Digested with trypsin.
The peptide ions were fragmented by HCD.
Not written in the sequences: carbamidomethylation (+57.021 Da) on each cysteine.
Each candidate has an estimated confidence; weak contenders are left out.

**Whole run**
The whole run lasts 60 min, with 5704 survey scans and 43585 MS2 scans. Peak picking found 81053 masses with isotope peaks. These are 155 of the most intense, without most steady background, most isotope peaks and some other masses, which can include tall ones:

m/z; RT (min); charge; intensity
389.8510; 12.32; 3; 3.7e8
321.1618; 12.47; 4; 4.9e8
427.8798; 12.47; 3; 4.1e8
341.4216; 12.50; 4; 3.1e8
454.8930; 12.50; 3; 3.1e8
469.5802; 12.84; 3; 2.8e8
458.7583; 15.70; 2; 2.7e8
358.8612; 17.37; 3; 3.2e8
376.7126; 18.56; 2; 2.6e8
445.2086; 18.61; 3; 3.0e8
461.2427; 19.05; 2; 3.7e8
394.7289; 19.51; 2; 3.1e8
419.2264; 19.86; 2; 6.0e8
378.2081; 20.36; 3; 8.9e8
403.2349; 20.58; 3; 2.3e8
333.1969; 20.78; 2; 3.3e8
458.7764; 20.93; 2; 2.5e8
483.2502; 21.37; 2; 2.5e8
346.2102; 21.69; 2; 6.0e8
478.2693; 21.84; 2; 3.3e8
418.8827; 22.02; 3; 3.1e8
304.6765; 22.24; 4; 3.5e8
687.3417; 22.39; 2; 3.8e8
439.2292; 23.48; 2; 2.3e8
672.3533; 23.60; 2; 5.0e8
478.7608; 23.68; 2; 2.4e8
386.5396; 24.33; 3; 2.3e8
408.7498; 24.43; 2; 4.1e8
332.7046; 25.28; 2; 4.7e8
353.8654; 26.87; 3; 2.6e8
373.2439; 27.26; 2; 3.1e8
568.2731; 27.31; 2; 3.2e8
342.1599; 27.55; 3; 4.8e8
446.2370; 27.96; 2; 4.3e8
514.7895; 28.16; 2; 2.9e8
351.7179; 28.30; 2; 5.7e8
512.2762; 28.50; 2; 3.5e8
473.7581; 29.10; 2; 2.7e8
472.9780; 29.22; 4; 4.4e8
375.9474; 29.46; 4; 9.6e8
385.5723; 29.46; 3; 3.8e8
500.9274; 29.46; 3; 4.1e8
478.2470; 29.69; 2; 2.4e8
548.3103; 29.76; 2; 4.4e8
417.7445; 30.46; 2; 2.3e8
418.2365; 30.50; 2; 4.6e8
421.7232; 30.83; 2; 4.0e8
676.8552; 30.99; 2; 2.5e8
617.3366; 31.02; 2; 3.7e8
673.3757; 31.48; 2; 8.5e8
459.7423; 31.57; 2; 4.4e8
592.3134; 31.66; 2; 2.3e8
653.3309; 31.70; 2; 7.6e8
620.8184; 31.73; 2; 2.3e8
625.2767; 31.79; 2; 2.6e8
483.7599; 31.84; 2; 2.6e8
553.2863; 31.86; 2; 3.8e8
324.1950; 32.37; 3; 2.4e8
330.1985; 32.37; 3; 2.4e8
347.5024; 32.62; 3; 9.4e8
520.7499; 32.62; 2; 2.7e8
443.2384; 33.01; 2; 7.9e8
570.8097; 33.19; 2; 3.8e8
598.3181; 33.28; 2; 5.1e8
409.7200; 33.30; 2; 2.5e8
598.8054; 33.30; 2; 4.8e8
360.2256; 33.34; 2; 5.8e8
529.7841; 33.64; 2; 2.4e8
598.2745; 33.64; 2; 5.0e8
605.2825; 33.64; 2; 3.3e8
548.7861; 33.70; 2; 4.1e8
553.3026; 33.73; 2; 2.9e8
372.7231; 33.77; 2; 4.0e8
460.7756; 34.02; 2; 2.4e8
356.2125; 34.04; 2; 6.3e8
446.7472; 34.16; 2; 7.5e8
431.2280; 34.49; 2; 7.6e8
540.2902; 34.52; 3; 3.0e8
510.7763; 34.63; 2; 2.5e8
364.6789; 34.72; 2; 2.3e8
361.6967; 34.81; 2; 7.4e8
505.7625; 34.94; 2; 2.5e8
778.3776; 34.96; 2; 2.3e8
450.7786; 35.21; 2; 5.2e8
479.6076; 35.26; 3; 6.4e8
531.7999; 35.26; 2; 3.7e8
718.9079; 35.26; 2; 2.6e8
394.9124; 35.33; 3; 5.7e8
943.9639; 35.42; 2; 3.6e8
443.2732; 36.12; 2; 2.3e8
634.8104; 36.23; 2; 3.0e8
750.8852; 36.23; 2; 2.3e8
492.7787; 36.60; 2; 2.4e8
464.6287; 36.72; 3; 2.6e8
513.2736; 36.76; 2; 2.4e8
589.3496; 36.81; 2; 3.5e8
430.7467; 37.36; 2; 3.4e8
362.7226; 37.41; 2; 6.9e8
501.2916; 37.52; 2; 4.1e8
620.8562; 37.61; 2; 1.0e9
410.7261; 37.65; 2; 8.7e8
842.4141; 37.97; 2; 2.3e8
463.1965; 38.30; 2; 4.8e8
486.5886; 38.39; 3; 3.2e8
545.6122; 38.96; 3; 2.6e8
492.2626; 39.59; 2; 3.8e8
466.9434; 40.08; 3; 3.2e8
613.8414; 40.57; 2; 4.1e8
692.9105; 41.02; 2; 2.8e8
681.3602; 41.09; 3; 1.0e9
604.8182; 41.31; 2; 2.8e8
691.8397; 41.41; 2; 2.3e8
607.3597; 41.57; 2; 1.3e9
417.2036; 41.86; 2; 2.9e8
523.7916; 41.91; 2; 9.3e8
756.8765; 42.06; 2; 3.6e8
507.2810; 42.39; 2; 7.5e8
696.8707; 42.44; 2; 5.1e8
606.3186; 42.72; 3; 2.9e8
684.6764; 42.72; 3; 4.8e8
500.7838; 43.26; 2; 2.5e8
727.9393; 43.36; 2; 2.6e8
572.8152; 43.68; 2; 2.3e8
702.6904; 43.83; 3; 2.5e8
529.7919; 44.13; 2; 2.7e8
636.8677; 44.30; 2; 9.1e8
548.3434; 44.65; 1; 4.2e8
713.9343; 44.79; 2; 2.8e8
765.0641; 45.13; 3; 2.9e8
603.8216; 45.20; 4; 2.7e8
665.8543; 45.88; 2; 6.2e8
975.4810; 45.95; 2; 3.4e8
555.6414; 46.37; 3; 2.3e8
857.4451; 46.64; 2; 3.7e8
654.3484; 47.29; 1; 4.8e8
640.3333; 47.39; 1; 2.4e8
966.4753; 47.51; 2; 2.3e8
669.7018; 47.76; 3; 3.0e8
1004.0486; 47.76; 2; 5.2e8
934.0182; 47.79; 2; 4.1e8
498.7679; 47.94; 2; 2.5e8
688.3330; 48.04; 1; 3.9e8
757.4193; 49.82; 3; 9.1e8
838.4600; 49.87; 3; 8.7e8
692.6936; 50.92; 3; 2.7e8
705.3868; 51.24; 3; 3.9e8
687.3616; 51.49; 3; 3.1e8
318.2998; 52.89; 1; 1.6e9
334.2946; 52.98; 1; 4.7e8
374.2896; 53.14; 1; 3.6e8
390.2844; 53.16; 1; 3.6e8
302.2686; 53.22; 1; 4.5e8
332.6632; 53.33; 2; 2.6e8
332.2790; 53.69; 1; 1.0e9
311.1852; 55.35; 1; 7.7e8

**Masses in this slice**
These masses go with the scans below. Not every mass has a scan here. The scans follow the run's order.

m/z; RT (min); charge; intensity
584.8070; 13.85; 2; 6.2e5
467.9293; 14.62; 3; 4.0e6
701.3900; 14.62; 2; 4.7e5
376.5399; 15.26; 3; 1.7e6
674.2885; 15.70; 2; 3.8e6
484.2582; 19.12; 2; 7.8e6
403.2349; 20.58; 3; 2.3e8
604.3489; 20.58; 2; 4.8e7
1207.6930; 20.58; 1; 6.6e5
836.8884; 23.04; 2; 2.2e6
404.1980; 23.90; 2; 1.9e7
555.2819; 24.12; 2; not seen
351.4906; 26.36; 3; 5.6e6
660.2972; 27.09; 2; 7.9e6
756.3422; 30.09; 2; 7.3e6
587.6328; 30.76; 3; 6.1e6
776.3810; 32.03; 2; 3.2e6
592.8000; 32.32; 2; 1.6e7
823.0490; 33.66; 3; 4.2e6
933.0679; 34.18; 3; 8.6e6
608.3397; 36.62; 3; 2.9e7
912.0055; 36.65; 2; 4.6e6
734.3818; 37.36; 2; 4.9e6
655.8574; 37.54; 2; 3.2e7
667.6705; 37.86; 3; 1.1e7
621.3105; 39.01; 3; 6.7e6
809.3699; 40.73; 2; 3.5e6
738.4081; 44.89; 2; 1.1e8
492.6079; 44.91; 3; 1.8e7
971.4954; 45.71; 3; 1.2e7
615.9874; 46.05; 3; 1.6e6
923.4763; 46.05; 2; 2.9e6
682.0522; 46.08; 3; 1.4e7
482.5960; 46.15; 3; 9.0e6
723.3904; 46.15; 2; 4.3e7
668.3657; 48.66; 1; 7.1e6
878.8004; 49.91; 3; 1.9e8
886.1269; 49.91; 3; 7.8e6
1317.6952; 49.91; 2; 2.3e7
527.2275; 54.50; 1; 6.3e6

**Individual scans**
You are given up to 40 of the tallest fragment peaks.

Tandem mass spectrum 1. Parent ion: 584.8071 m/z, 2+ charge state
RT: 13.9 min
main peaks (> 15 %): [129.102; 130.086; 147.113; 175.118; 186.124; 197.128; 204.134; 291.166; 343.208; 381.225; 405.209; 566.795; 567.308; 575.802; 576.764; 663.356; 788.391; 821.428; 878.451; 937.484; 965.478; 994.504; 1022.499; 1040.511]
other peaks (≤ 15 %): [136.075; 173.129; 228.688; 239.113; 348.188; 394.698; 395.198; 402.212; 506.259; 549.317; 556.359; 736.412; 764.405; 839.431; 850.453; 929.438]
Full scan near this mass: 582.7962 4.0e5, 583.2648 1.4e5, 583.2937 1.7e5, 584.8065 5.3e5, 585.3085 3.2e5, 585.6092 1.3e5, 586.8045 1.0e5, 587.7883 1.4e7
Peptide: [Gln->pyro-Glu]-QIRPANTGGSGK
Conf.: 99%
Annotated peaks: 129.102 -> y1-H2O, 130.086 -> y1-NH3, 147.113 -> y1, 186.124 -> y2-H2O, 197.128 -> a2, 204.134 -> y2, 291.166 -> y3, 348.188 -> y4, 381.225 -> b3, 394.698 -> y9++, 395.198 -> y9++ isotope, 402.212 -> b8-H2O++, 405.209 -> y5, 506.259 -> y6, 549.317 -> b5, 575.802 -> precursor-H2O++, 663.356 -> b6, 736.412 -> a7, 764.405 -> b7, 788.391 -> y9, 821.428 -> b8, 850.453 -> a9, 878.451 -> b9, 937.484 -> a10, 965.478 -> b10, 994.504 -> a11, 1022.499 -> b11

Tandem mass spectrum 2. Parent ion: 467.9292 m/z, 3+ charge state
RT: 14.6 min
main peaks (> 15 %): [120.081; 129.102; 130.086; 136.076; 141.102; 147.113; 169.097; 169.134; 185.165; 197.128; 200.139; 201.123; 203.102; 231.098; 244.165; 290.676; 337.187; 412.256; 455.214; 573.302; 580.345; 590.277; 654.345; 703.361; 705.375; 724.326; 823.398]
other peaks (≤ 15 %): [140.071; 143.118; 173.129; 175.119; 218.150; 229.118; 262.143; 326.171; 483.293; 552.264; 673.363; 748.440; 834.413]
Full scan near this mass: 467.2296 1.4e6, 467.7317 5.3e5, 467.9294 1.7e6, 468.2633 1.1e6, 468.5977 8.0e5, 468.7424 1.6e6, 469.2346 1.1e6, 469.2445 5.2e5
Peptide: AKPVEEPAPAPAPK
Conf.: 99%
Annotated peaks: 129.102 -> y1-H2O, 130.086 -> y1-NH3, 147.113 -> y1, 200.139 -> b2, 244.165 -> y2, 290.676 -> y6++, 326.171 -> internal PVE, 337.187 -> internal PAPA, 412.256 -> y4, 455.214 -> internal PVEE, 483.293 -> y5, 552.264 -> internal PVEEP, 580.345 -> y6, 654.345 -> b6, 748.440 -> y8

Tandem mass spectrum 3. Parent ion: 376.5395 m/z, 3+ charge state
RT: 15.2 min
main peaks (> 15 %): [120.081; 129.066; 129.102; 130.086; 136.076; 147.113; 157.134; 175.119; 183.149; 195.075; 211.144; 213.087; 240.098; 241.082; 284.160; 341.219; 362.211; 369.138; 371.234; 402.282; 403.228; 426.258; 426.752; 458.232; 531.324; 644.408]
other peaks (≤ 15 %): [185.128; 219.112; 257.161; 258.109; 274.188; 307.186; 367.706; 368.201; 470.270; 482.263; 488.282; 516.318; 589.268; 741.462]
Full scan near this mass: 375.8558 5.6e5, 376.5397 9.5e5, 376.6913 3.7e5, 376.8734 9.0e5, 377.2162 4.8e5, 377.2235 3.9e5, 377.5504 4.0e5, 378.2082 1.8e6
Peptide: EEQPLEVRK
Conf.: 98%
Annotated peaks: 129.102 -> y1-H2O, 130.086 -> y1-NH3, 147.113 -> y1, 183.149 -> internal PL-CO, 211.144 -> internal PL, 240.098 -> internal EQ-H2O, 241.082 -> b2-H2O, 257.161 -> y4-H2O++, 258.109 -> internal EQ, 369.138 -> b3-H2O, 371.234 -> y6++, 402.282 -> y3, 426.258 -> y7-H2O++, 426.752 -> y7-NH3++, 531.324 -> y4, 644.408 -> y5, 741.462 -> y6

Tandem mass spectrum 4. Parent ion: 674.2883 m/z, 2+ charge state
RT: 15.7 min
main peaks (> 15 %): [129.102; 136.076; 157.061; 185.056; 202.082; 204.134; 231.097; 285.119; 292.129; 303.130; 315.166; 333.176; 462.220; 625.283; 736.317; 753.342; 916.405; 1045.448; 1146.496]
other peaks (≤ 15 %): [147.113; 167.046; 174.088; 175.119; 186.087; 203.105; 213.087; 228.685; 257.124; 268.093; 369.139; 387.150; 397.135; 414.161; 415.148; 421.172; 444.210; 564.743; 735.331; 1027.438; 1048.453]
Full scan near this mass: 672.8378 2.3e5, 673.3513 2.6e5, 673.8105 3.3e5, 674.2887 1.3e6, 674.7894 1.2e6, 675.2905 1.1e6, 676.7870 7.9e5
Peptide: SNTEYQYEEGK
Conf.: 99%
Annotated peaks: 129.102 -> y1-H2O, 136.076 -> immonium Y, 147.113 -> y1, 174.088 -> a2, 185.056 -> b2-NH3, 202.082 -> b2, 203.105 -> internal TE-CO, 204.134 -> y2, 213.087 -> internal TE-H2O, 231.097 -> internal TE, 285.119 -> b3-H2O, 292.129 -> internal YQ, 303.130 -> b3, 315.166 -> y3-H2O, 333.176 -> y3, 414.161 -> b4-H2O, 415.148 -> b4-NH3, 421.172 -> internal EYQ, 444.210 -> y4-H2O, 462.220 -> y4, 564.743 -> y9-H2O++, 625.283 -> y5, 735.331 -> y6-H2O, 736.317 -> y6-NH3, 753.342 -> y6, 916.405 -> y7, 1027.438 -> y8-H2O, 1045.448 -> y8, 1146.496 -> y9

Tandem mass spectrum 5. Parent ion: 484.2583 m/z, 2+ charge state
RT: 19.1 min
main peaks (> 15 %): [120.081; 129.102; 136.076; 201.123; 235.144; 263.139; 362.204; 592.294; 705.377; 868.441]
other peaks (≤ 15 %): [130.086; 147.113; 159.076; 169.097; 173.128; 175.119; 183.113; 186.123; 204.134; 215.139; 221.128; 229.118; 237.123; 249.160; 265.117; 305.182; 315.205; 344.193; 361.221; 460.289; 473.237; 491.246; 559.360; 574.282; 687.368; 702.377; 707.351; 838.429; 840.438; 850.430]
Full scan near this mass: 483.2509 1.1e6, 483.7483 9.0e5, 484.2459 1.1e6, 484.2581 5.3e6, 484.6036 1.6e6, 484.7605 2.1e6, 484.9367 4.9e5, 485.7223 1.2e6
Peptide: VYLTEGTGK
Conf.: 99%
Annotated peaks: 129.102 -> y1-H2O, 130.086 -> y1-NH3, 136.076 -> immonium Y, 147.113 -> y1, 159.076 -> internal GT, 186.123 -> y2-H2O, 204.134 -> y2, 215.139 -> internal LT, 235.144 -> a2, 237.123 -> y5-H2O++, 263.139 -> b2, 305.182 -> y3, 344.193 -> y4-H2O, 362.204 -> y4, 473.237 -> y5-H2O, 491.246 -> y5, 574.282 -> y6-H2O, 592.294 -> y6, 687.368 -> y7-H2O, 705.377 -> y7, 850.430 -> y8-H2O, 868.441 -> y8

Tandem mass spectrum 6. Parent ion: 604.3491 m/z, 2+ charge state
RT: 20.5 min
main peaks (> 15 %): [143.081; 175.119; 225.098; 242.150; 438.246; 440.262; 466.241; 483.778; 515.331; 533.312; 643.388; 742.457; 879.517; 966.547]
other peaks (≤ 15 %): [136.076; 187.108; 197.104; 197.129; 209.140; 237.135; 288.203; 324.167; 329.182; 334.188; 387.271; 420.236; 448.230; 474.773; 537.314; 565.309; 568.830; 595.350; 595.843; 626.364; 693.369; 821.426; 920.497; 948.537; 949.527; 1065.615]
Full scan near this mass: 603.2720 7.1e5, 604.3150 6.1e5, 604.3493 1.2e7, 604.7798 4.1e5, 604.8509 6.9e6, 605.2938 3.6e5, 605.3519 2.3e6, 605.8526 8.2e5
Peptide: AAVSHVQQVLR
Conf.: 99%
Annotated peaks: 143.081 -> b2, 175.119 -> y1, 187.108 -> internal VS, 197.104 -> internal SH-CO, 209.140 -> internal HV-CO, 225.098 -> internal SH, 237.135 -> internal HV, 242.150 -> b3, 288.203 -> y2, 324.167 -> internal VSH, 329.182 -> b4, 387.271 -> y3, 438.246 -> a5, 440.262 -> y7++, 448.230 -> b5-H2O, 466.241 -> b5, 474.773 -> y8-H2O++, 483.778 -> y8++, 515.331 -> y4, 533.312 -> y9++, 537.314 -> a6, 565.309 -> b6, 568.830 -> y10++, 595.350 -> precursor-H2O++, 626.364 -> y5-NH3, 643.388 -> y5, 693.369 -> b7, 742.457 -> y6, 821.426 -> b8, 879.517 -> y7, 920.497 -> b9, 948.537 -> y8-H2O, 949.527 -> y8-NH3, 966.547 -> y8, 1065.615 -> y9

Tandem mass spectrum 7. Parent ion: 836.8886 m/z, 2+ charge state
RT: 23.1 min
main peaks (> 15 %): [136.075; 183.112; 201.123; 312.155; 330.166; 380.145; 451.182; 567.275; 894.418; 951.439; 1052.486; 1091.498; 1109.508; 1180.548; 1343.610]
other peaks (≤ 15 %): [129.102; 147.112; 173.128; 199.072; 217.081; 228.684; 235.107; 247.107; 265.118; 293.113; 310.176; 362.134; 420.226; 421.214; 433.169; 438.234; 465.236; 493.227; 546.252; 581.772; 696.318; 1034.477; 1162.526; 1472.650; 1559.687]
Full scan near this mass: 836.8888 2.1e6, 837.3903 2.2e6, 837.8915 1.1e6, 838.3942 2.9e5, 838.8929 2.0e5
Peptide: ISEYAGTGPTEEQYK
Conf.: 99%
Annotated peaks: 129.102 -> y1-H2O, 136.075 -> immonium Y, 147.112 -> y1, 173.128 -> a2, 183.112 -> b2-H2O, 199.072 -> internal SE-H2O, 201.123 -> b2, 217.081 -> internal SE, 235.107 -> internal YA, 265.118 -> internal EY-CO, 293.113 -> internal EY, 310.176 -> y2, 312.155 -> b3-H2O, 330.166 -> b3, 362.134 -> internal SEY-H2O, 380.145 -> internal SEY, 420.226 -> y3-H2O, 438.234 -> y3, 451.182 -> internal SEYA, 465.236 -> a4, 493.227 -> b4, 546.252 -> b5-H2O, 567.275 -> y4, 581.772 -> y11-H2O++, 696.318 -> y5, 894.418 -> y7, 951.439 -> y8, 1034.477 -> y9-H2O, 1052.486 -> y9, 1091.498 -> y10-H2O, 1109.508 -> y10, 1162.526 -> y11-H2O, 1180.548 -> y11, 1343.610 -> y12, 1472.650 -> y13, 1559.687 -> y14

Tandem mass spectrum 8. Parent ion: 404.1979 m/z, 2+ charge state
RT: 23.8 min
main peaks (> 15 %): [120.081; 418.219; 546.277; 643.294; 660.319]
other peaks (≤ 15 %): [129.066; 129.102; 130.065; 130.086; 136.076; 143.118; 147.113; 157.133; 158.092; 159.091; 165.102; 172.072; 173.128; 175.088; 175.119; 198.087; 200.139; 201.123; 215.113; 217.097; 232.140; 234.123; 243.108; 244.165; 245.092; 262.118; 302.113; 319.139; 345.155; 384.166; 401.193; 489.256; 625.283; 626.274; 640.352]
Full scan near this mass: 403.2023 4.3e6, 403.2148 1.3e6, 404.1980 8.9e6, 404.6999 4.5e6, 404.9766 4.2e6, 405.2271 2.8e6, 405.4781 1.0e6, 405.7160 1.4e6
Peptide: FNGAWGR
Conf.: 99%
Annotated peaks: 120.081 -> immonium F, 129.066 -> internal GA, 158.092 -> y1-NH3, 159.091 -> immonium W, 172.072 -> internal NG, 175.119 -> y1, 215.113 -> y2-NH3, 232.140 -> y2, 234.123 -> a2, 243.108 -> internal NGA, 245.092 -> b2-NH3, 262.118 -> b2, 302.113 -> b3-NH3, 319.139 -> b3, 401.193 -> y3-NH3, 418.219 -> y3, 489.256 -> y4, 546.277 -> y5, 643.294 -> y6-NH3, 660.319 -> y6

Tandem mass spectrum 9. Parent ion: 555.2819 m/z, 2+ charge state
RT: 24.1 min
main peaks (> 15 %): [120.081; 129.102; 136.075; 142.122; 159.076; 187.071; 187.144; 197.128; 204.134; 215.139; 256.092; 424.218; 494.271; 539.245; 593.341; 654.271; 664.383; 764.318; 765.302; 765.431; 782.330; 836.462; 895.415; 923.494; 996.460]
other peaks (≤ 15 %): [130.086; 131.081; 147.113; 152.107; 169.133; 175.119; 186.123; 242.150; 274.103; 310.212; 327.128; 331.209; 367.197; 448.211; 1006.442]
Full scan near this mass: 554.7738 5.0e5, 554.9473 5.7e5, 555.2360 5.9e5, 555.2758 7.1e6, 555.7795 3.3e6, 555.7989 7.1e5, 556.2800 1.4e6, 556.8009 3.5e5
Peptide: DASATAVYGVR
Conf.: 99%
Annotated peaks: 136.075 -> immonium Y, 159.076 -> a2, 175.119 -> y1, 187.071 -> b2, 256.092 -> b3-H2O, 274.103 -> b3, 327.128 -> b4-H2O, 331.209 -> y3, 494.271 -> y4, 593.341 -> y5, 664.383 -> y6, 765.431 -> y7, 836.462 -> y8, 923.494 -> y9

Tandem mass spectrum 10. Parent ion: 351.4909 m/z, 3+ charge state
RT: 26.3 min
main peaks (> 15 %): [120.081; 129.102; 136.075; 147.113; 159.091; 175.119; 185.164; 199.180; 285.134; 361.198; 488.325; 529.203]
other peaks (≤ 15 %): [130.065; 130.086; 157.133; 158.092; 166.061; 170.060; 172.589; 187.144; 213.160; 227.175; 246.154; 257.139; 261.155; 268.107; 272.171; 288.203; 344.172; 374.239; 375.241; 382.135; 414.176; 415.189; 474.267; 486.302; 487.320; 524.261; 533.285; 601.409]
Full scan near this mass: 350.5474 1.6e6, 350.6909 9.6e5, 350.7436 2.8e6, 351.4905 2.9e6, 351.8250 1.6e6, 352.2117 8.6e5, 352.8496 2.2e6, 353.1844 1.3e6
Peptide: FHEDYWR
Conf.: 98%
Annotated peaks: 120.081 -> immonium F, 136.075 -> immonium Y, 158.092 -> y1-NH3, 159.091 -> immonium W, 172.589 -> y2-NH3++, 175.119 -> y1, 257.139 -> a2, 285.134 -> b2, 344.172 -> y2-NH3, 361.198 -> y2, 382.135 -> internal HED, 414.176 -> b3, 524.261 -> y3, 529.203 -> b4

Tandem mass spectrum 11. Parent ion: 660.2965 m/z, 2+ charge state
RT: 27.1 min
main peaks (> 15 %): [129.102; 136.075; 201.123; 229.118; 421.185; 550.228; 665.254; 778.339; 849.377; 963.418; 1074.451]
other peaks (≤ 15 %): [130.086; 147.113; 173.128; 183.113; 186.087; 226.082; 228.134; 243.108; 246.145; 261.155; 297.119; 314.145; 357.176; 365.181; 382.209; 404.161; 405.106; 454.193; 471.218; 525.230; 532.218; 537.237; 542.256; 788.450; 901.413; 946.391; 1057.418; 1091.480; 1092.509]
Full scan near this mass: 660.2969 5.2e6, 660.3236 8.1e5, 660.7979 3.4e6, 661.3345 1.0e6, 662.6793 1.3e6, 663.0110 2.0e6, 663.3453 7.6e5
Peptide: DLQNALDECNK
Conf.: 99%
Annotated peaks: 129.102 -> y1-H2O, 130.086 -> y1-NH3, 147.113 -> y1, 186.087 -> internal NA, 201.123 -> a2, 229.118 -> b2, 243.108 -> internal QN, 261.155 -> y2, 314.145 -> internal QNA, 357.176 -> b3, 404.161 -> y3-NH3, 405.106 -> internal DEC, 421.185 -> y3, 454.193 -> b4-NH3, 471.218 -> b4, 525.230 -> b5-NH3, 532.218 -> y4-H2O, 537.237 -> y9-H2O++, 542.256 -> b5, 550.228 -> y4, 665.254 -> y5, 778.339 -> y6, 849.377 -> y7, 946.391 -> y8-NH3, 963.418 -> y8, 1074.451 -> y9-NH3, 1091.480 -> y9

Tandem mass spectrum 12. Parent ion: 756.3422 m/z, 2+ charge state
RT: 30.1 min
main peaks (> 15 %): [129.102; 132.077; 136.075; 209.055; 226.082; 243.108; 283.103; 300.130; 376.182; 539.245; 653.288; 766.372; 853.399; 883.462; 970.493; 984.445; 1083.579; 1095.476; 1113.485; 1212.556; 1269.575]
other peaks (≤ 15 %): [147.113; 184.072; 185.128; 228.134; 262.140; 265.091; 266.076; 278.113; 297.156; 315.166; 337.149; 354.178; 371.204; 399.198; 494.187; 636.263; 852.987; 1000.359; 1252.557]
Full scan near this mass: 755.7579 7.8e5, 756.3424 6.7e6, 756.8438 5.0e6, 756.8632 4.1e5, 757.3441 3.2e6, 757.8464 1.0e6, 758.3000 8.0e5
Peptide: NQGVEMSLNYNDK
Conf.: 99%
Annotated peaks: 129.102 -> y1-H2O, 136.075 -> immonium Y, 147.113 -> y1, 226.082 -> b2-NH3, 228.134 -> internal LN, 243.108 -> b2, 262.140 -> y2, 278.113 -> internal NY, 283.103 -> b3-NH3, 297.156 -> internal SLN-H2O, 300.130 -> b3, 315.166 -> internal SLN, 371.204 -> a4, 376.182 -> y3, 399.198 -> b4, 539.245 -> y4, 636.263 -> y5-NH3, 653.288 -> y5, 766.372 -> y6, 853.399 -> y7, 984.445 -> y8, 1095.476 -> y9-H2O, 1113.485 -> y9, 1212.556 -> y10, 1252.557 -> y11-NH3, 1269.575 -> y11

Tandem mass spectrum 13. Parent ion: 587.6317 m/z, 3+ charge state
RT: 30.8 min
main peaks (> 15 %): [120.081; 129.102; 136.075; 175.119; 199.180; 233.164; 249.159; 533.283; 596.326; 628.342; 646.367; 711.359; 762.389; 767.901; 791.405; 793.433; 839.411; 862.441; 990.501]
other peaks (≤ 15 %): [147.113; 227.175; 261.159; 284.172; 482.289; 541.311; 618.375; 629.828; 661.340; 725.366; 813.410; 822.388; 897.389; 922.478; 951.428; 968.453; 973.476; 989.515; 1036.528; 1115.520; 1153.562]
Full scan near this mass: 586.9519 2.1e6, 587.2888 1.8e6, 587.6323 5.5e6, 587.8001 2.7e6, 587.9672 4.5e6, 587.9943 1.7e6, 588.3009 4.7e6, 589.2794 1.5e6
Peptide: RFQTLFENENGHIR
Conf.: 99%
Annotated peaks: 120.081 -> immonium F, 175.119 -> y1, 233.164 -> internal LF-CO, 261.159 -> internal LF, 533.283 -> b4, 596.326 -> y5, 618.375 -> a5, 646.367 -> b5, 725.366 -> y6, 793.433 -> b6, 822.388 -> y7-NH3, 839.411 -> y7, 922.478 -> b7, 951.428 -> y8-NH3, 968.453 -> y8, 1036.528 -> b8, 1115.520 -> y9

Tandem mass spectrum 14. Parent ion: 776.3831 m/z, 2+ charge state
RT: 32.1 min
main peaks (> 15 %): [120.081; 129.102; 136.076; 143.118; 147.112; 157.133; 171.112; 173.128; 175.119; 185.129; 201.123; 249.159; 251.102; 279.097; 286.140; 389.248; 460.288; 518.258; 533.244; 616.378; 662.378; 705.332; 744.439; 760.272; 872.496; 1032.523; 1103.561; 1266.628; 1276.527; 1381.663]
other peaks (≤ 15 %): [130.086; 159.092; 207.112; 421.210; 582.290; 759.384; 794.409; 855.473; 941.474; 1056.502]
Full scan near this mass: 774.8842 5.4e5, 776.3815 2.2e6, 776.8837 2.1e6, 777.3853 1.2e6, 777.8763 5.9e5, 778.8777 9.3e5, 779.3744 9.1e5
Peptide: GLDYACQQGVATLR
Conf.: 99%
Annotated peaks: 136.076 -> immonium Y, 143.118 -> a2, 171.112 -> b2, 175.119 -> y1, 251.102 -> internal DY-CO, 279.097 -> internal DY, 286.140 -> b3, 389.248 -> y3, 460.288 -> y4, 616.378 -> y6, 744.439 -> y7, 855.473 -> y8-NH3, 872.496 -> y8, 1032.523 -> y9, 1103.561 -> y10, 1266.628 -> y11, 1381.663 -> y12

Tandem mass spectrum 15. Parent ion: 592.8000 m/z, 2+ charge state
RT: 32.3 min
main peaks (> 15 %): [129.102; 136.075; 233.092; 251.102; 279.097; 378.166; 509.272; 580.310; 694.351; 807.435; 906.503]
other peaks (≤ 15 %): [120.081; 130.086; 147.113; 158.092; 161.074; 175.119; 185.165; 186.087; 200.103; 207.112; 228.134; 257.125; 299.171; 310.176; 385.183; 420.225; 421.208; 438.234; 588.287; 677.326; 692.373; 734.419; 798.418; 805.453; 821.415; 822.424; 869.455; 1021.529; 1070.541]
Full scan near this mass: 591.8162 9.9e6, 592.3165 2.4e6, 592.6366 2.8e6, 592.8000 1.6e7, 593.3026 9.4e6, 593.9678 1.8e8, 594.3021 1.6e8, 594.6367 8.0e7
Peptide: YDVLNAAQYK
Conf.: 99%
Annotated peaks: 129.102 -> y1-H2O, 130.086 -> y1-NH3, 136.075 -> immonium Y, 147.113 -> y1, 158.092 -> internal NA-CO, 186.087 -> internal NA, 200.103 -> internal AQ, 228.134 -> internal LN, 251.102 -> a2, 257.125 -> internal NAA, 279.097 -> b2, 299.171 -> internal LNA, 310.176 -> y2, 378.166 -> b3, 385.183 -> internal NAAQ, 420.225 -> y3-H2O, 421.208 -> y3-NH3, 438.234 -> y3, 509.272 -> y4, 580.310 -> y5, 677.326 -> y6-NH3, 694.351 -> y6, 807.435 -> y7, 906.503 -> y8, 1021.529 -> y9

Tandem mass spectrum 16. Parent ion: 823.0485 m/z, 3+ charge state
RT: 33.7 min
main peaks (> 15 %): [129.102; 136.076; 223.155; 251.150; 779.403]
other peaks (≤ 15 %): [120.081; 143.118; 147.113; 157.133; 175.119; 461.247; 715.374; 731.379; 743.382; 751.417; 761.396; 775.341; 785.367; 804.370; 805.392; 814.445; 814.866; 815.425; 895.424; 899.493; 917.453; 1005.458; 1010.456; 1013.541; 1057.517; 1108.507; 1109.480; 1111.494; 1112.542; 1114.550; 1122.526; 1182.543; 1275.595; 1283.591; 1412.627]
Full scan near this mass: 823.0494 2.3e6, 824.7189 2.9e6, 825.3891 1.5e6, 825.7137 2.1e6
Peptide: HLIFDGAYHETATDGYVDGTAGR via the M+1 peak
Conf.: 99%
Annotated peaks: 120.081 -> immonium F, 136.076 -> immonium Y, 175.119 -> y1, 223.155 -> a2, 251.150 -> b2, 461.247 -> y5, 775.341 -> y15++, 814.866 -> b15++, 895.424 -> y9, 917.453 -> b8, 1010.456 -> y10, 1108.507 -> y21++, 1111.494 -> y11, 1182.543 -> y12, 1283.591 -> y13, 1412.627 -> y14

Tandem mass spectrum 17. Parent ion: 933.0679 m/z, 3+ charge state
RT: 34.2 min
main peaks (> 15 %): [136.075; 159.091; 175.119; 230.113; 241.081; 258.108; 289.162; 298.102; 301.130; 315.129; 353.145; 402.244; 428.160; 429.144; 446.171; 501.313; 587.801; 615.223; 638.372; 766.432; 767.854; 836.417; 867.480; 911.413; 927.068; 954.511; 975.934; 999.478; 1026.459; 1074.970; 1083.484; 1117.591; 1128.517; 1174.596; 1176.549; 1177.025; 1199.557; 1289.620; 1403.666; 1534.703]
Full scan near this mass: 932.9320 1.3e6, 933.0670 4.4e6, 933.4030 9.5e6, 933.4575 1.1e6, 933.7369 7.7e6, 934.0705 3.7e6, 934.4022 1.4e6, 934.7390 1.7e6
Peptide: QEGMWNTEGTEMNDGYSTQHVLNR
Conf.: 99%
Annotated peaks: 136.075 -> immonium Y, 159.091 -> immonium W, 175.119 -> y1, 230.113 -> a2, 241.081 -> b2-NH3, 258.108 -> b2, 289.162 -> y2, 298.102 -> b3-NH3, 301.130 -> internal WN, 315.129 -> b3, 402.244 -> y3, 428.160 -> b4-H2O, 429.144 -> b4-NH3, 446.171 -> b4, 501.313 -> y4, 587.801 -> y10++, 615.223 -> b5-NH3, 638.372 -> y5, 766.432 -> y6, 767.854 -> y13++, 867.480 -> y7, 911.413 -> y16++, 927.068 -> precursor-H2O+++, 954.511 -> y8, 975.934 -> y17++, 1026.459 -> y18++, 1074.970 -> y19-NH3++, 1083.484 -> y19++, 1174.596 -> y10, 1289.620 -> y11, 1403.666 -> y12, 1534.703 -> y13

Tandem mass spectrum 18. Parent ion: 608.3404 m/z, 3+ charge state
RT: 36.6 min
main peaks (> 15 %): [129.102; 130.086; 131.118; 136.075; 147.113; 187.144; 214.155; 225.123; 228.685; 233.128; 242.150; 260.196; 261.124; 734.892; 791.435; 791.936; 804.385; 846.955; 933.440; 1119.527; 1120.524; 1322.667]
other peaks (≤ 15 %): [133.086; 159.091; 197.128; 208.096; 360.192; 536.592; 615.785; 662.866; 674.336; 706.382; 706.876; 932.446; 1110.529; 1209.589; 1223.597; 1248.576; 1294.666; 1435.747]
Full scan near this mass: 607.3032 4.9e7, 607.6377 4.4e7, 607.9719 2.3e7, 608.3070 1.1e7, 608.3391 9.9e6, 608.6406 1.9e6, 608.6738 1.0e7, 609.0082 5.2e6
Peptide: LQIGSSYEGRPIYVLK
Conf.: 90%
Annotated peaks: 129.102 -> y1-H2O, 130.086 -> y1-NH3, 136.075 -> immonium Y, 147.113 -> y1, 214.155 -> a2, 225.123 -> b2-NH3, 242.150 -> b2, 260.196 -> y2, 662.866 -> y11++, 706.382 -> y12++, 734.892 -> y13++, 791.435 -> y14++, 791.936 -> y14++ isotope, 846.955 -> y15-NH3++

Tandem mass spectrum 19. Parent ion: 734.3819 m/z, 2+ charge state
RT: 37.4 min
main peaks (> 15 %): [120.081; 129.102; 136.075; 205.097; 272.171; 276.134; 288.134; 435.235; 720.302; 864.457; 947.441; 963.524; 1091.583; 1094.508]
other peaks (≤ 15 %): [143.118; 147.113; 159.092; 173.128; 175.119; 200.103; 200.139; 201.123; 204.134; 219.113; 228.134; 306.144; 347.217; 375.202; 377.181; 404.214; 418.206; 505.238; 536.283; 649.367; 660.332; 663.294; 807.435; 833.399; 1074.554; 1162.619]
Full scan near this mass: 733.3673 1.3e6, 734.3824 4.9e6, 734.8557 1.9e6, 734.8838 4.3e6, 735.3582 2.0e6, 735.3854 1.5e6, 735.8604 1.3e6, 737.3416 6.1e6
Peptide: ASFAQVGSALTPYR
Conf.: 99%
Annotated peaks: 120.081 -> immonium F, 136.075 -> immonium Y, 175.119 -> y1, 200.103 -> internal AQ, 200.139 -> internal QV-CO, 219.113 -> internal FA, 228.134 -> internal QV, 288.134 -> b3-H2O, 306.144 -> b3, 377.181 -> b4, 418.206 -> y3-NH3, 435.235 -> y3, 505.238 -> b5, 536.283 -> y4, 649.367 -> y5, 807.435 -> y7, 864.457 -> y8, 963.524 -> y9, 1074.554 -> y10-NH3, 1091.583 -> y10, 1162.619 -> y11

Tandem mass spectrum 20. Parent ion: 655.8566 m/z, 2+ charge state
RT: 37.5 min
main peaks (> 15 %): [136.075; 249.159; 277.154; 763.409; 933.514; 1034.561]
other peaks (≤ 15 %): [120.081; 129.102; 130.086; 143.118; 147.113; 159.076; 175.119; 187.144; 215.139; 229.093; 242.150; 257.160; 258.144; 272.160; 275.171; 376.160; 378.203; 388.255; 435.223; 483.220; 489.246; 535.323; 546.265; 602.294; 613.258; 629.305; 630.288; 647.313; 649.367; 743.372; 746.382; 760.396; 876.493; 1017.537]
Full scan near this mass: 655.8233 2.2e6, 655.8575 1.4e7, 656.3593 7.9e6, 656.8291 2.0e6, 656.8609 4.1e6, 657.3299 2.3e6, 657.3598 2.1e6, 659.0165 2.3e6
Peptide: YITGINNFIQK
Conf.: 99%
Annotated peaks: 120.081 -> immonium F, 129.102 -> y1-H2O, 130.086 -> y1-NH3, 136.075 -> immonium Y, 147.113 -> y1, 159.076 -> internal TG, 187.144 -> internal IT-CO, 215.139 -> internal IT, 229.093 -> internal NN, 242.150 -> internal IQ, 249.159 -> a2, 257.160 -> y2-H2O, 258.144 -> y2-NH3, 272.160 -> internal ITG, 275.171 -> y2, 277.154 -> b2, 376.160 -> internal NNF, 378.203 -> b3, 388.255 -> y3, 435.223 -> b4, 489.246 -> internal INNF, 535.323 -> y4, 649.367 -> y5, 746.382 -> y6-NH3, 763.409 -> y6, 876.493 -> y7, 933.514 -> y8, 1017.537 -> y9-NH3, 1034.561 -> y9

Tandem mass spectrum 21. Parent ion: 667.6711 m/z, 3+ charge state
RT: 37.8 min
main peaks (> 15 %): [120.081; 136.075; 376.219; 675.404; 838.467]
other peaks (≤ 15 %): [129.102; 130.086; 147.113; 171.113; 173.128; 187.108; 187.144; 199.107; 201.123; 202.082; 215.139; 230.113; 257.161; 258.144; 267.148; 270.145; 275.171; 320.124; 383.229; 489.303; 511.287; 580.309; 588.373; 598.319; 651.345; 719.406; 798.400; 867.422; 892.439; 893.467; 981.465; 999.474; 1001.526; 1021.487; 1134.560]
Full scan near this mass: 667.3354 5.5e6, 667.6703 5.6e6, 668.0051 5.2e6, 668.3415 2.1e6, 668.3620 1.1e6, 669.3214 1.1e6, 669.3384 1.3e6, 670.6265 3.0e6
Peptide: TPAIQSAESNYYSVLTQK via the M+1 peak
Conf.: 99%
Annotated peaks: 129.102 -> y1-H2O, 130.086 -> y1-NH3, 136.075 -> immonium Y, 147.113 -> y1, 171.113 -> a2, 187.108 -> internal SV, 187.144 -> internal LT-CO, 199.107 -> b2, 202.082 -> internal SN, 215.139 -> internal LT, 230.113 -> internal TQ, 257.161 -> y2-H2O, 258.144 -> y2-NH3, 270.145 -> b3, 275.171 -> y2, 376.219 -> y3, 383.229 -> b4, 489.303 -> y4, 511.287 -> b5, 580.309 -> b6-H2O, 588.373 -> y5, 598.319 -> b6, 651.345 -> b7-H2O, 675.404 -> y6, 798.400 -> b8, 838.467 -> y7, 867.422 -> b9-H2O, 892.439 -> y16-H2O++, 981.465 -> b10-H2O, 999.474 -> b10, 1001.526 -> y8

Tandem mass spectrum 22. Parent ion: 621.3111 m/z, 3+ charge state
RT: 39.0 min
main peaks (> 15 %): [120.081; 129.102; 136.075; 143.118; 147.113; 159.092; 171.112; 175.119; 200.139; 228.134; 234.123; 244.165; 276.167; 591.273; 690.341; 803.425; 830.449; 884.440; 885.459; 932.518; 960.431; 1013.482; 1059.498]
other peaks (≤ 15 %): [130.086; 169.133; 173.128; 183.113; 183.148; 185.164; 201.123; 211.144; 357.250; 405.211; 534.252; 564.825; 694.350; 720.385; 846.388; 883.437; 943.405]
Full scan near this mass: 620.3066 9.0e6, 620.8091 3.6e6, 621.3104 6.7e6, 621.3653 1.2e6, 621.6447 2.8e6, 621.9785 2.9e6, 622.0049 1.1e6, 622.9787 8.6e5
Peptide: NFGNHYLNVLVGEETR
Conf.: 99%
Annotated peaks: 120.081 -> immonium F, 136.075 -> immonium Y, 175.119 -> y1, 200.139 -> internal LN-CO, 228.134 -> internal LN, 234.123 -> a2, 276.167 -> y2, 405.211 -> y3, 534.252 -> y4, 591.273 -> y5, 690.341 -> y6, 803.425 -> y7, 846.388 -> b7, 885.459 -> y8-NH3, 943.405 -> b8-NH3, 960.431 -> b8, 1059.498 -> b9

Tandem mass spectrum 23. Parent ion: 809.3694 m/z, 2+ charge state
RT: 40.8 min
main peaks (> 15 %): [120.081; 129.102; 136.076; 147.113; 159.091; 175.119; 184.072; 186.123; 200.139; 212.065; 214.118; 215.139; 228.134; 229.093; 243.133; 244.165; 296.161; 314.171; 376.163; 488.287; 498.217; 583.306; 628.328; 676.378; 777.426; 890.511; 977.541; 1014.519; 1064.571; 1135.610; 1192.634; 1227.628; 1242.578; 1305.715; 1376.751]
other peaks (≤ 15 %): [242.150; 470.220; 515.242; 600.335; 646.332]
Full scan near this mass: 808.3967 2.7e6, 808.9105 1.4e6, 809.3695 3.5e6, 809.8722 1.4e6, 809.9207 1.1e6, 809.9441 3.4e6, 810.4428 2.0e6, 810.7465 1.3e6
Peptide: NNFTDNFNYPFPK
Conf.: 90%
Annotated peaks: 120.081 -> immonium F, 129.102 -> y1-H2O, 136.076 -> immonium Y, 147.113 -> y1, 212.065 -> b2-NH3, 229.093 -> b2, 244.165 -> y2, 376.163 -> b3, 488.287 -> y4, 1242.578 -> y10

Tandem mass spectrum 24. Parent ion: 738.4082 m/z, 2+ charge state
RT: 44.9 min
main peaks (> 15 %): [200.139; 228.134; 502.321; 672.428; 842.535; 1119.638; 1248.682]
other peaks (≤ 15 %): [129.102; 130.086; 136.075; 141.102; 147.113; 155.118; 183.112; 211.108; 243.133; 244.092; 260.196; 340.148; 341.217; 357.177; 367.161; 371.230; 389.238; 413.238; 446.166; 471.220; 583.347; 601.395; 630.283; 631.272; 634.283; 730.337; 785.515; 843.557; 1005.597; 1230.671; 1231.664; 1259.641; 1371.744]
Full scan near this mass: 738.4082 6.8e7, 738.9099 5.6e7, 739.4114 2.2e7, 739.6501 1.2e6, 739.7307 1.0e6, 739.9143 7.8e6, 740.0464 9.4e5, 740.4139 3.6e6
Peptide: NIENYGLAVLEIK
Conf.: 99%
Annotated peaks: 129.102 -> y1-H2O, 130.086 -> y1-NH3, 136.075 -> immonium Y, 147.113 -> y1, 200.139 -> a2, 211.108 -> b2-NH3, 228.134 -> b2, 243.133 -> internal IE, 244.092 -> internal EN, 260.196 -> y2, 340.148 -> b3-NH3, 341.217 -> internal GLAV, 357.177 -> b3, 371.230 -> y3-H2O, 389.238 -> y3, 413.238 -> internal AVLE, 471.220 -> b4, 502.321 -> y4, 601.395 -> y5, 634.283 -> b5, 672.428 -> y6, 785.515 -> y7, 842.535 -> y8, 1005.597 -> y9, 1119.638 -> y10, 1230.671 -> y11-H2O, 1231.664 -> y11-NH3, 1248.682 -> y11

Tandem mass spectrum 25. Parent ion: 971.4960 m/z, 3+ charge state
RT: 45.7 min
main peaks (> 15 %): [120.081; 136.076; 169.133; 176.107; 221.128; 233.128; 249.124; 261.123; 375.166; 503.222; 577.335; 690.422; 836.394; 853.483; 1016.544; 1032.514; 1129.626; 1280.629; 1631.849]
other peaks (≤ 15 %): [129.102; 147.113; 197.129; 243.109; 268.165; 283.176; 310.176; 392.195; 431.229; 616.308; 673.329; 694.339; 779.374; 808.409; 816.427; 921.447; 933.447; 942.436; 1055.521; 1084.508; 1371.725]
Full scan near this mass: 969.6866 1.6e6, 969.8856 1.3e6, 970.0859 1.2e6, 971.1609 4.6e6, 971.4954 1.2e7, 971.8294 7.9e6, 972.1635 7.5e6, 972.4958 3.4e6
Peptide: FTPGKNEFYPVPYNQLYYIPGLYK via the M+1 peak
Conf.: 99%
Annotated peaks: 120.081 -> immonium F, 129.102 -> y1-H2O, 136.076 -> immonium Y, 147.113 -> y1, 169.133 -> internal PV-CO, 197.129 -> internal PV, 221.128 -> a2, 233.128 -> internal YP-CO, 243.109 -> internal NQ, 249.124 -> b2, 261.123 -> internal YP, 268.165 -> internal IPG, 283.176 -> internal PGK, 310.176 -> y2, 375.166 -> internal PYN, 431.229 -> internal YIPG, 503.222 -> internal PYNQ, 577.335 -> y5, 616.308 -> internal PYNQL, 673.329 -> internal PGKNEF, 690.422 -> y6, 779.374 -> internal PYNQLY, 816.427 -> y13++, 853.483 -> y7, 921.447 -> b8, 1016.544 -> y8, 1084.508 -> b9, 1129.626 -> y9, 1280.629 -> b11, 1371.725 -> y11, 1631.849 -> y13

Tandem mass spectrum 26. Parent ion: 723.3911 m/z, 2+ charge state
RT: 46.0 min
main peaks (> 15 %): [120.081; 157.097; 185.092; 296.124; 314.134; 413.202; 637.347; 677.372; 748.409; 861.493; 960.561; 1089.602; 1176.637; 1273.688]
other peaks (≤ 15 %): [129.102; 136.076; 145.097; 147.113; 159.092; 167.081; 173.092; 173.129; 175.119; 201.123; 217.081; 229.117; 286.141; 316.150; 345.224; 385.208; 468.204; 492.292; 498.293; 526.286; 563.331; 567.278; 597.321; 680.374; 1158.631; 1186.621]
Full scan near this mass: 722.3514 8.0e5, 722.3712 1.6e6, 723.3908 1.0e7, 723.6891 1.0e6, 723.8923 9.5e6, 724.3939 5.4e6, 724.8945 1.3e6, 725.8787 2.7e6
Peptide: ATPSEVLANAFGLR
Conf.: 99%
Annotated peaks: 120.081 -> immonium F, 145.097 -> a2, 157.097 -> internal PS-CO, 167.081 -> internal PS-H2O, 173.092 -> b2, 175.119 -> y1, 185.092 -> internal PS, 201.123 -> internal EV-CO, 217.081 -> internal SE, 229.117 -> internal EV, 286.141 -> internal TPS, 296.124 -> internal PSE-H2O, 314.134 -> internal PSE, 316.150 -> internal SEV, 345.224 -> y3, 413.202 -> internal PSEV, 468.204 -> b5-H2O, 492.292 -> y4, 526.286 -> internal PSEVL, 563.331 -> y5, 567.278 -> b6-H2O, 597.321 -> internal PSEVLA, 637.347 -> y12++, 677.372 -> y6, 748.409 -> y7, 861.493 -> y8, 960.561 -> y9, 1089.602 -> y10, 1158.631 -> y11-H2O, 1176.637 -> y11, 1273.688 -> y12

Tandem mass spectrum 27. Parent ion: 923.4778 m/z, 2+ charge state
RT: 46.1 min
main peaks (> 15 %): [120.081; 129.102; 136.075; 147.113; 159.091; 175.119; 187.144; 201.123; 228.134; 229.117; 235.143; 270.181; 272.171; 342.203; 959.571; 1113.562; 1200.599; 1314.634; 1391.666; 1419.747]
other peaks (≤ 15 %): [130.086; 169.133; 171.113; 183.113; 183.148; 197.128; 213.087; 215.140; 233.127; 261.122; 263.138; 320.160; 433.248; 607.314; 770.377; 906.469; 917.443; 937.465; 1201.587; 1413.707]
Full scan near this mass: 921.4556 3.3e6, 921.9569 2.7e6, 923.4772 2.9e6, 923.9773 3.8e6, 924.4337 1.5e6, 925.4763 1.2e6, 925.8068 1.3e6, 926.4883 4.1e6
Peptide: IGVYVNSPVFYDLTMK
Conf.: 99%
Annotated peaks: 120.081 -> immonium F, 129.102 -> y1-H2O, 130.086 -> y1-NH3, 136.075 -> immonium Y, 147.113 -> y1, 169.133 -> internal PV-CO, 171.113 -> b2, 187.144 -> internal LT-CO, 197.128 -> internal PV, 201.123 -> internal DL-CO, 215.140 -> internal LT, 229.117 -> internal DL, 235.143 -> internal VY-CO, 261.122 -> y2-NH3, 263.138 -> internal VY, 270.181 -> b3, 320.160 -> internal GVY, 433.248 -> b4, 607.314 -> y5, 770.377 -> y6, 917.443 -> y7, 1113.562 -> y9, 1200.599 -> y10, 1314.634 -> y11, 1413.707 -> y12

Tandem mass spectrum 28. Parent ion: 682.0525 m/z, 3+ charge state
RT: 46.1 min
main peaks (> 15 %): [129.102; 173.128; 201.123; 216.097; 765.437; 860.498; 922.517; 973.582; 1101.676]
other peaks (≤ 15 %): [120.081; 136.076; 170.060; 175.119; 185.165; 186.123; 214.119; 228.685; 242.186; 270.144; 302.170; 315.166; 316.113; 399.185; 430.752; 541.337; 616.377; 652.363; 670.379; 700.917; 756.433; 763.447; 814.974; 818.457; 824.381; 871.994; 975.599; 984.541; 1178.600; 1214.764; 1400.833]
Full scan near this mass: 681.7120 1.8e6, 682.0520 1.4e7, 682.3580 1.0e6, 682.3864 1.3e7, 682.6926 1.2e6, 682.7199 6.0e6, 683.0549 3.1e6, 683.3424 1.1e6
Peptide: SLTNVEGELKLPFNLTLR
Conf.: 99%
Annotated peaks: 120.081 -> immonium F, 173.128 -> a2, 175.119 -> y1, 186.123 -> y3-H2O++, 201.123 -> b2, 214.119 -> internal NV, 216.097 -> internal TN, 242.186 -> internal LK, 302.170 -> b3, 315.166 -> internal TNV, 316.113 -> internal EGE, 399.185 -> b4-NH3, 430.752 -> y7++, 616.377 -> y5, 700.917 -> y12++, 756.433 -> y13-H2O++, 763.447 -> y6, 765.437 -> y13++, 814.974 -> y14++, 860.498 -> y7, 871.994 -> y15++, 922.517 -> y16++, 973.582 -> y8, 1101.676 -> y9, 1214.764 -> y10, 1400.833 -> y12

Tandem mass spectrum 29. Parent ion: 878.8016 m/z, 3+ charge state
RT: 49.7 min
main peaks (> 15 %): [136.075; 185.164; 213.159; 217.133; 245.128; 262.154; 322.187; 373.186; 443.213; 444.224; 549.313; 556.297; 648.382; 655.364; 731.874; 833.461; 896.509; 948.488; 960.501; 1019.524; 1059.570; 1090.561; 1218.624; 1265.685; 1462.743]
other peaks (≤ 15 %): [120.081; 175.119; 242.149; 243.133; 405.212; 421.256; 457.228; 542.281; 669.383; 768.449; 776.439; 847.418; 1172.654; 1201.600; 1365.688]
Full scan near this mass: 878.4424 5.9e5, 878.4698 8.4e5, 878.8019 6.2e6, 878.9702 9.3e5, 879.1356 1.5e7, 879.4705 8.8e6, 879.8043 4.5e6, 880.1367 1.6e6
Peptide: VLVDDILQYLPFQAADGQVQVFR
Conf.: 99%
Annotated peaks: 120.081 -> immonium F, 136.075 -> immonium Y, 175.119 -> y1, 185.164 -> a2, 213.159 -> b2, 217.133 -> internal PF-CO, 242.149 -> internal LQ, 245.128 -> internal PF, 322.187 -> y2, 373.186 -> internal PFQ, 405.212 -> internal LQY, 421.256 -> y3, 443.213 -> internal LVDD, 444.224 -> internal PFQA, 457.228 -> internal DDIL, 542.281 -> b5, 549.313 -> y4, 648.382 -> y5, 655.364 -> b6, 731.874 -> y13++, 768.449 -> b7, 776.439 -> y6, 833.461 -> y7, 896.509 -> b8, 948.488 -> y8, 1019.524 -> y9, 1059.570 -> b9, 1090.561 -> y10, 1172.654 -> b10, 1201.600 -> y11-NH3, 1218.624 -> y11, 1365.688 -> y12, 1462.743 -> y13

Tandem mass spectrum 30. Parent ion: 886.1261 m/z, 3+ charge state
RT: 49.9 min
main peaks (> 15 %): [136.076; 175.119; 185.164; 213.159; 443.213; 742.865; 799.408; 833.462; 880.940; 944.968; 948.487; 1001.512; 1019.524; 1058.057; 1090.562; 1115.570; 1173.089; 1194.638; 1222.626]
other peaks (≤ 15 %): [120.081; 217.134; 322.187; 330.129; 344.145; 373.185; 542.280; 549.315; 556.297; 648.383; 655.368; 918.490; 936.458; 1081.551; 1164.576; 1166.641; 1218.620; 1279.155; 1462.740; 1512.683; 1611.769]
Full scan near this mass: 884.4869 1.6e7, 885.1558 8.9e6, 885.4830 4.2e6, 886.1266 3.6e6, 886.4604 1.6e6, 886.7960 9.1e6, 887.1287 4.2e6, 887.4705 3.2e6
Peptide: none found

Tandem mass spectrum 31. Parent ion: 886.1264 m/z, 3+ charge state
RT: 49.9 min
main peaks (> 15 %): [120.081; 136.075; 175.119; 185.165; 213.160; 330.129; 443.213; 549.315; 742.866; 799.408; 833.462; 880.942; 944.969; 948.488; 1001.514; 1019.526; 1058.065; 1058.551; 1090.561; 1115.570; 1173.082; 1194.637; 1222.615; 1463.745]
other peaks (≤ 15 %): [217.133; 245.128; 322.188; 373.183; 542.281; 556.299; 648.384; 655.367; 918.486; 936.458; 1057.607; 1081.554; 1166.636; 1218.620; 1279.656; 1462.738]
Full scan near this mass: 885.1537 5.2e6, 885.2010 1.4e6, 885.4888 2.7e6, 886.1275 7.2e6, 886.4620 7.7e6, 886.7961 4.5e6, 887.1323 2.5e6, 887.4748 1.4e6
Peptide: unknown

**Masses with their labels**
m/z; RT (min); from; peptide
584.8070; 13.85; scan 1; [Gln->pyro-Glu]-QIRPANTGGSGK
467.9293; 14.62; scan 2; AKPVEEPAPAPAPK
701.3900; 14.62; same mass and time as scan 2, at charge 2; AKPVEEPAPAPAPK
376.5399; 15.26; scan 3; EEQPLEVRK
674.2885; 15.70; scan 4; SNTEYQYEEGK
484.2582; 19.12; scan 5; VYLTEGTGK
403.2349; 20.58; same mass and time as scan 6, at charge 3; AAVSHVQQVLR
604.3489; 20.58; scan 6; AAVSHVQQVLR
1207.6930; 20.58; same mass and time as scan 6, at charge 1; AAVSHVQQVLR
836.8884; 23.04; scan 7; ISEYAGTGPTEEQYK
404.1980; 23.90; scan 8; FNGAWGR
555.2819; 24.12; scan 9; DASATAVYGVR
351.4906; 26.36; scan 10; FHEDYWR
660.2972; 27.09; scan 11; DLQNALDECNK
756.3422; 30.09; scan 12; NQGVEMSLNYNDK
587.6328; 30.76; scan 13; RFQTLFENENGHIR
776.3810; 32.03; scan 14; GLDYACQQGVATLR
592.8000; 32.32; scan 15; YDVLNAAQYK
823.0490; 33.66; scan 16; HLIFDGAYHETATDGYVDGTAGR via the M+1 peak
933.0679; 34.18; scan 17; QEGMWNTEGTEMNDGYSTQHVLNR
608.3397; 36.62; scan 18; LQIGSSYEGRPIYVLK
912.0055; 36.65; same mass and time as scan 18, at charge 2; LQIGSSYEGRPIYVLK
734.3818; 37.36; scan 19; ASFAQVGSALTPYR
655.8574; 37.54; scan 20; YITGINNFIQK
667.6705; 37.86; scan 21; TPAIQSAESNYYSVLTQK via the M+1 peak
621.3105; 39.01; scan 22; NFGNHYLNVLVGEETR
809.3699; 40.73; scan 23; NNFTDNFNYPFPK
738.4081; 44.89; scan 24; NIENYGLAVLEIK
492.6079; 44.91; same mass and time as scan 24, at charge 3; NIENYGLAVLEIK
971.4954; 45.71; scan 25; FTPGKNEFYPVPYNQLYYIPGLYK via the M+1 peak
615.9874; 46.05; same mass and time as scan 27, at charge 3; IGVYVNSPVFYDLTMK
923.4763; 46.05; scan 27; IGVYVNSPVFYDLTMK
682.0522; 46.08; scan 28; SLTNVEGELKLPFNLTLR
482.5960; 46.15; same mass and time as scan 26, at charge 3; ATPSEVLANAFGLR
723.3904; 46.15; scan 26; ATPSEVLANAFGLR
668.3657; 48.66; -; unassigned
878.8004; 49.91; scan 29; VLVDDILQYLPFQAADGQVQVFR
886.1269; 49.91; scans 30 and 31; unassigned
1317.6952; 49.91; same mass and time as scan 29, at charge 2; VLVDDILQYLPFQAADGQVQVFR
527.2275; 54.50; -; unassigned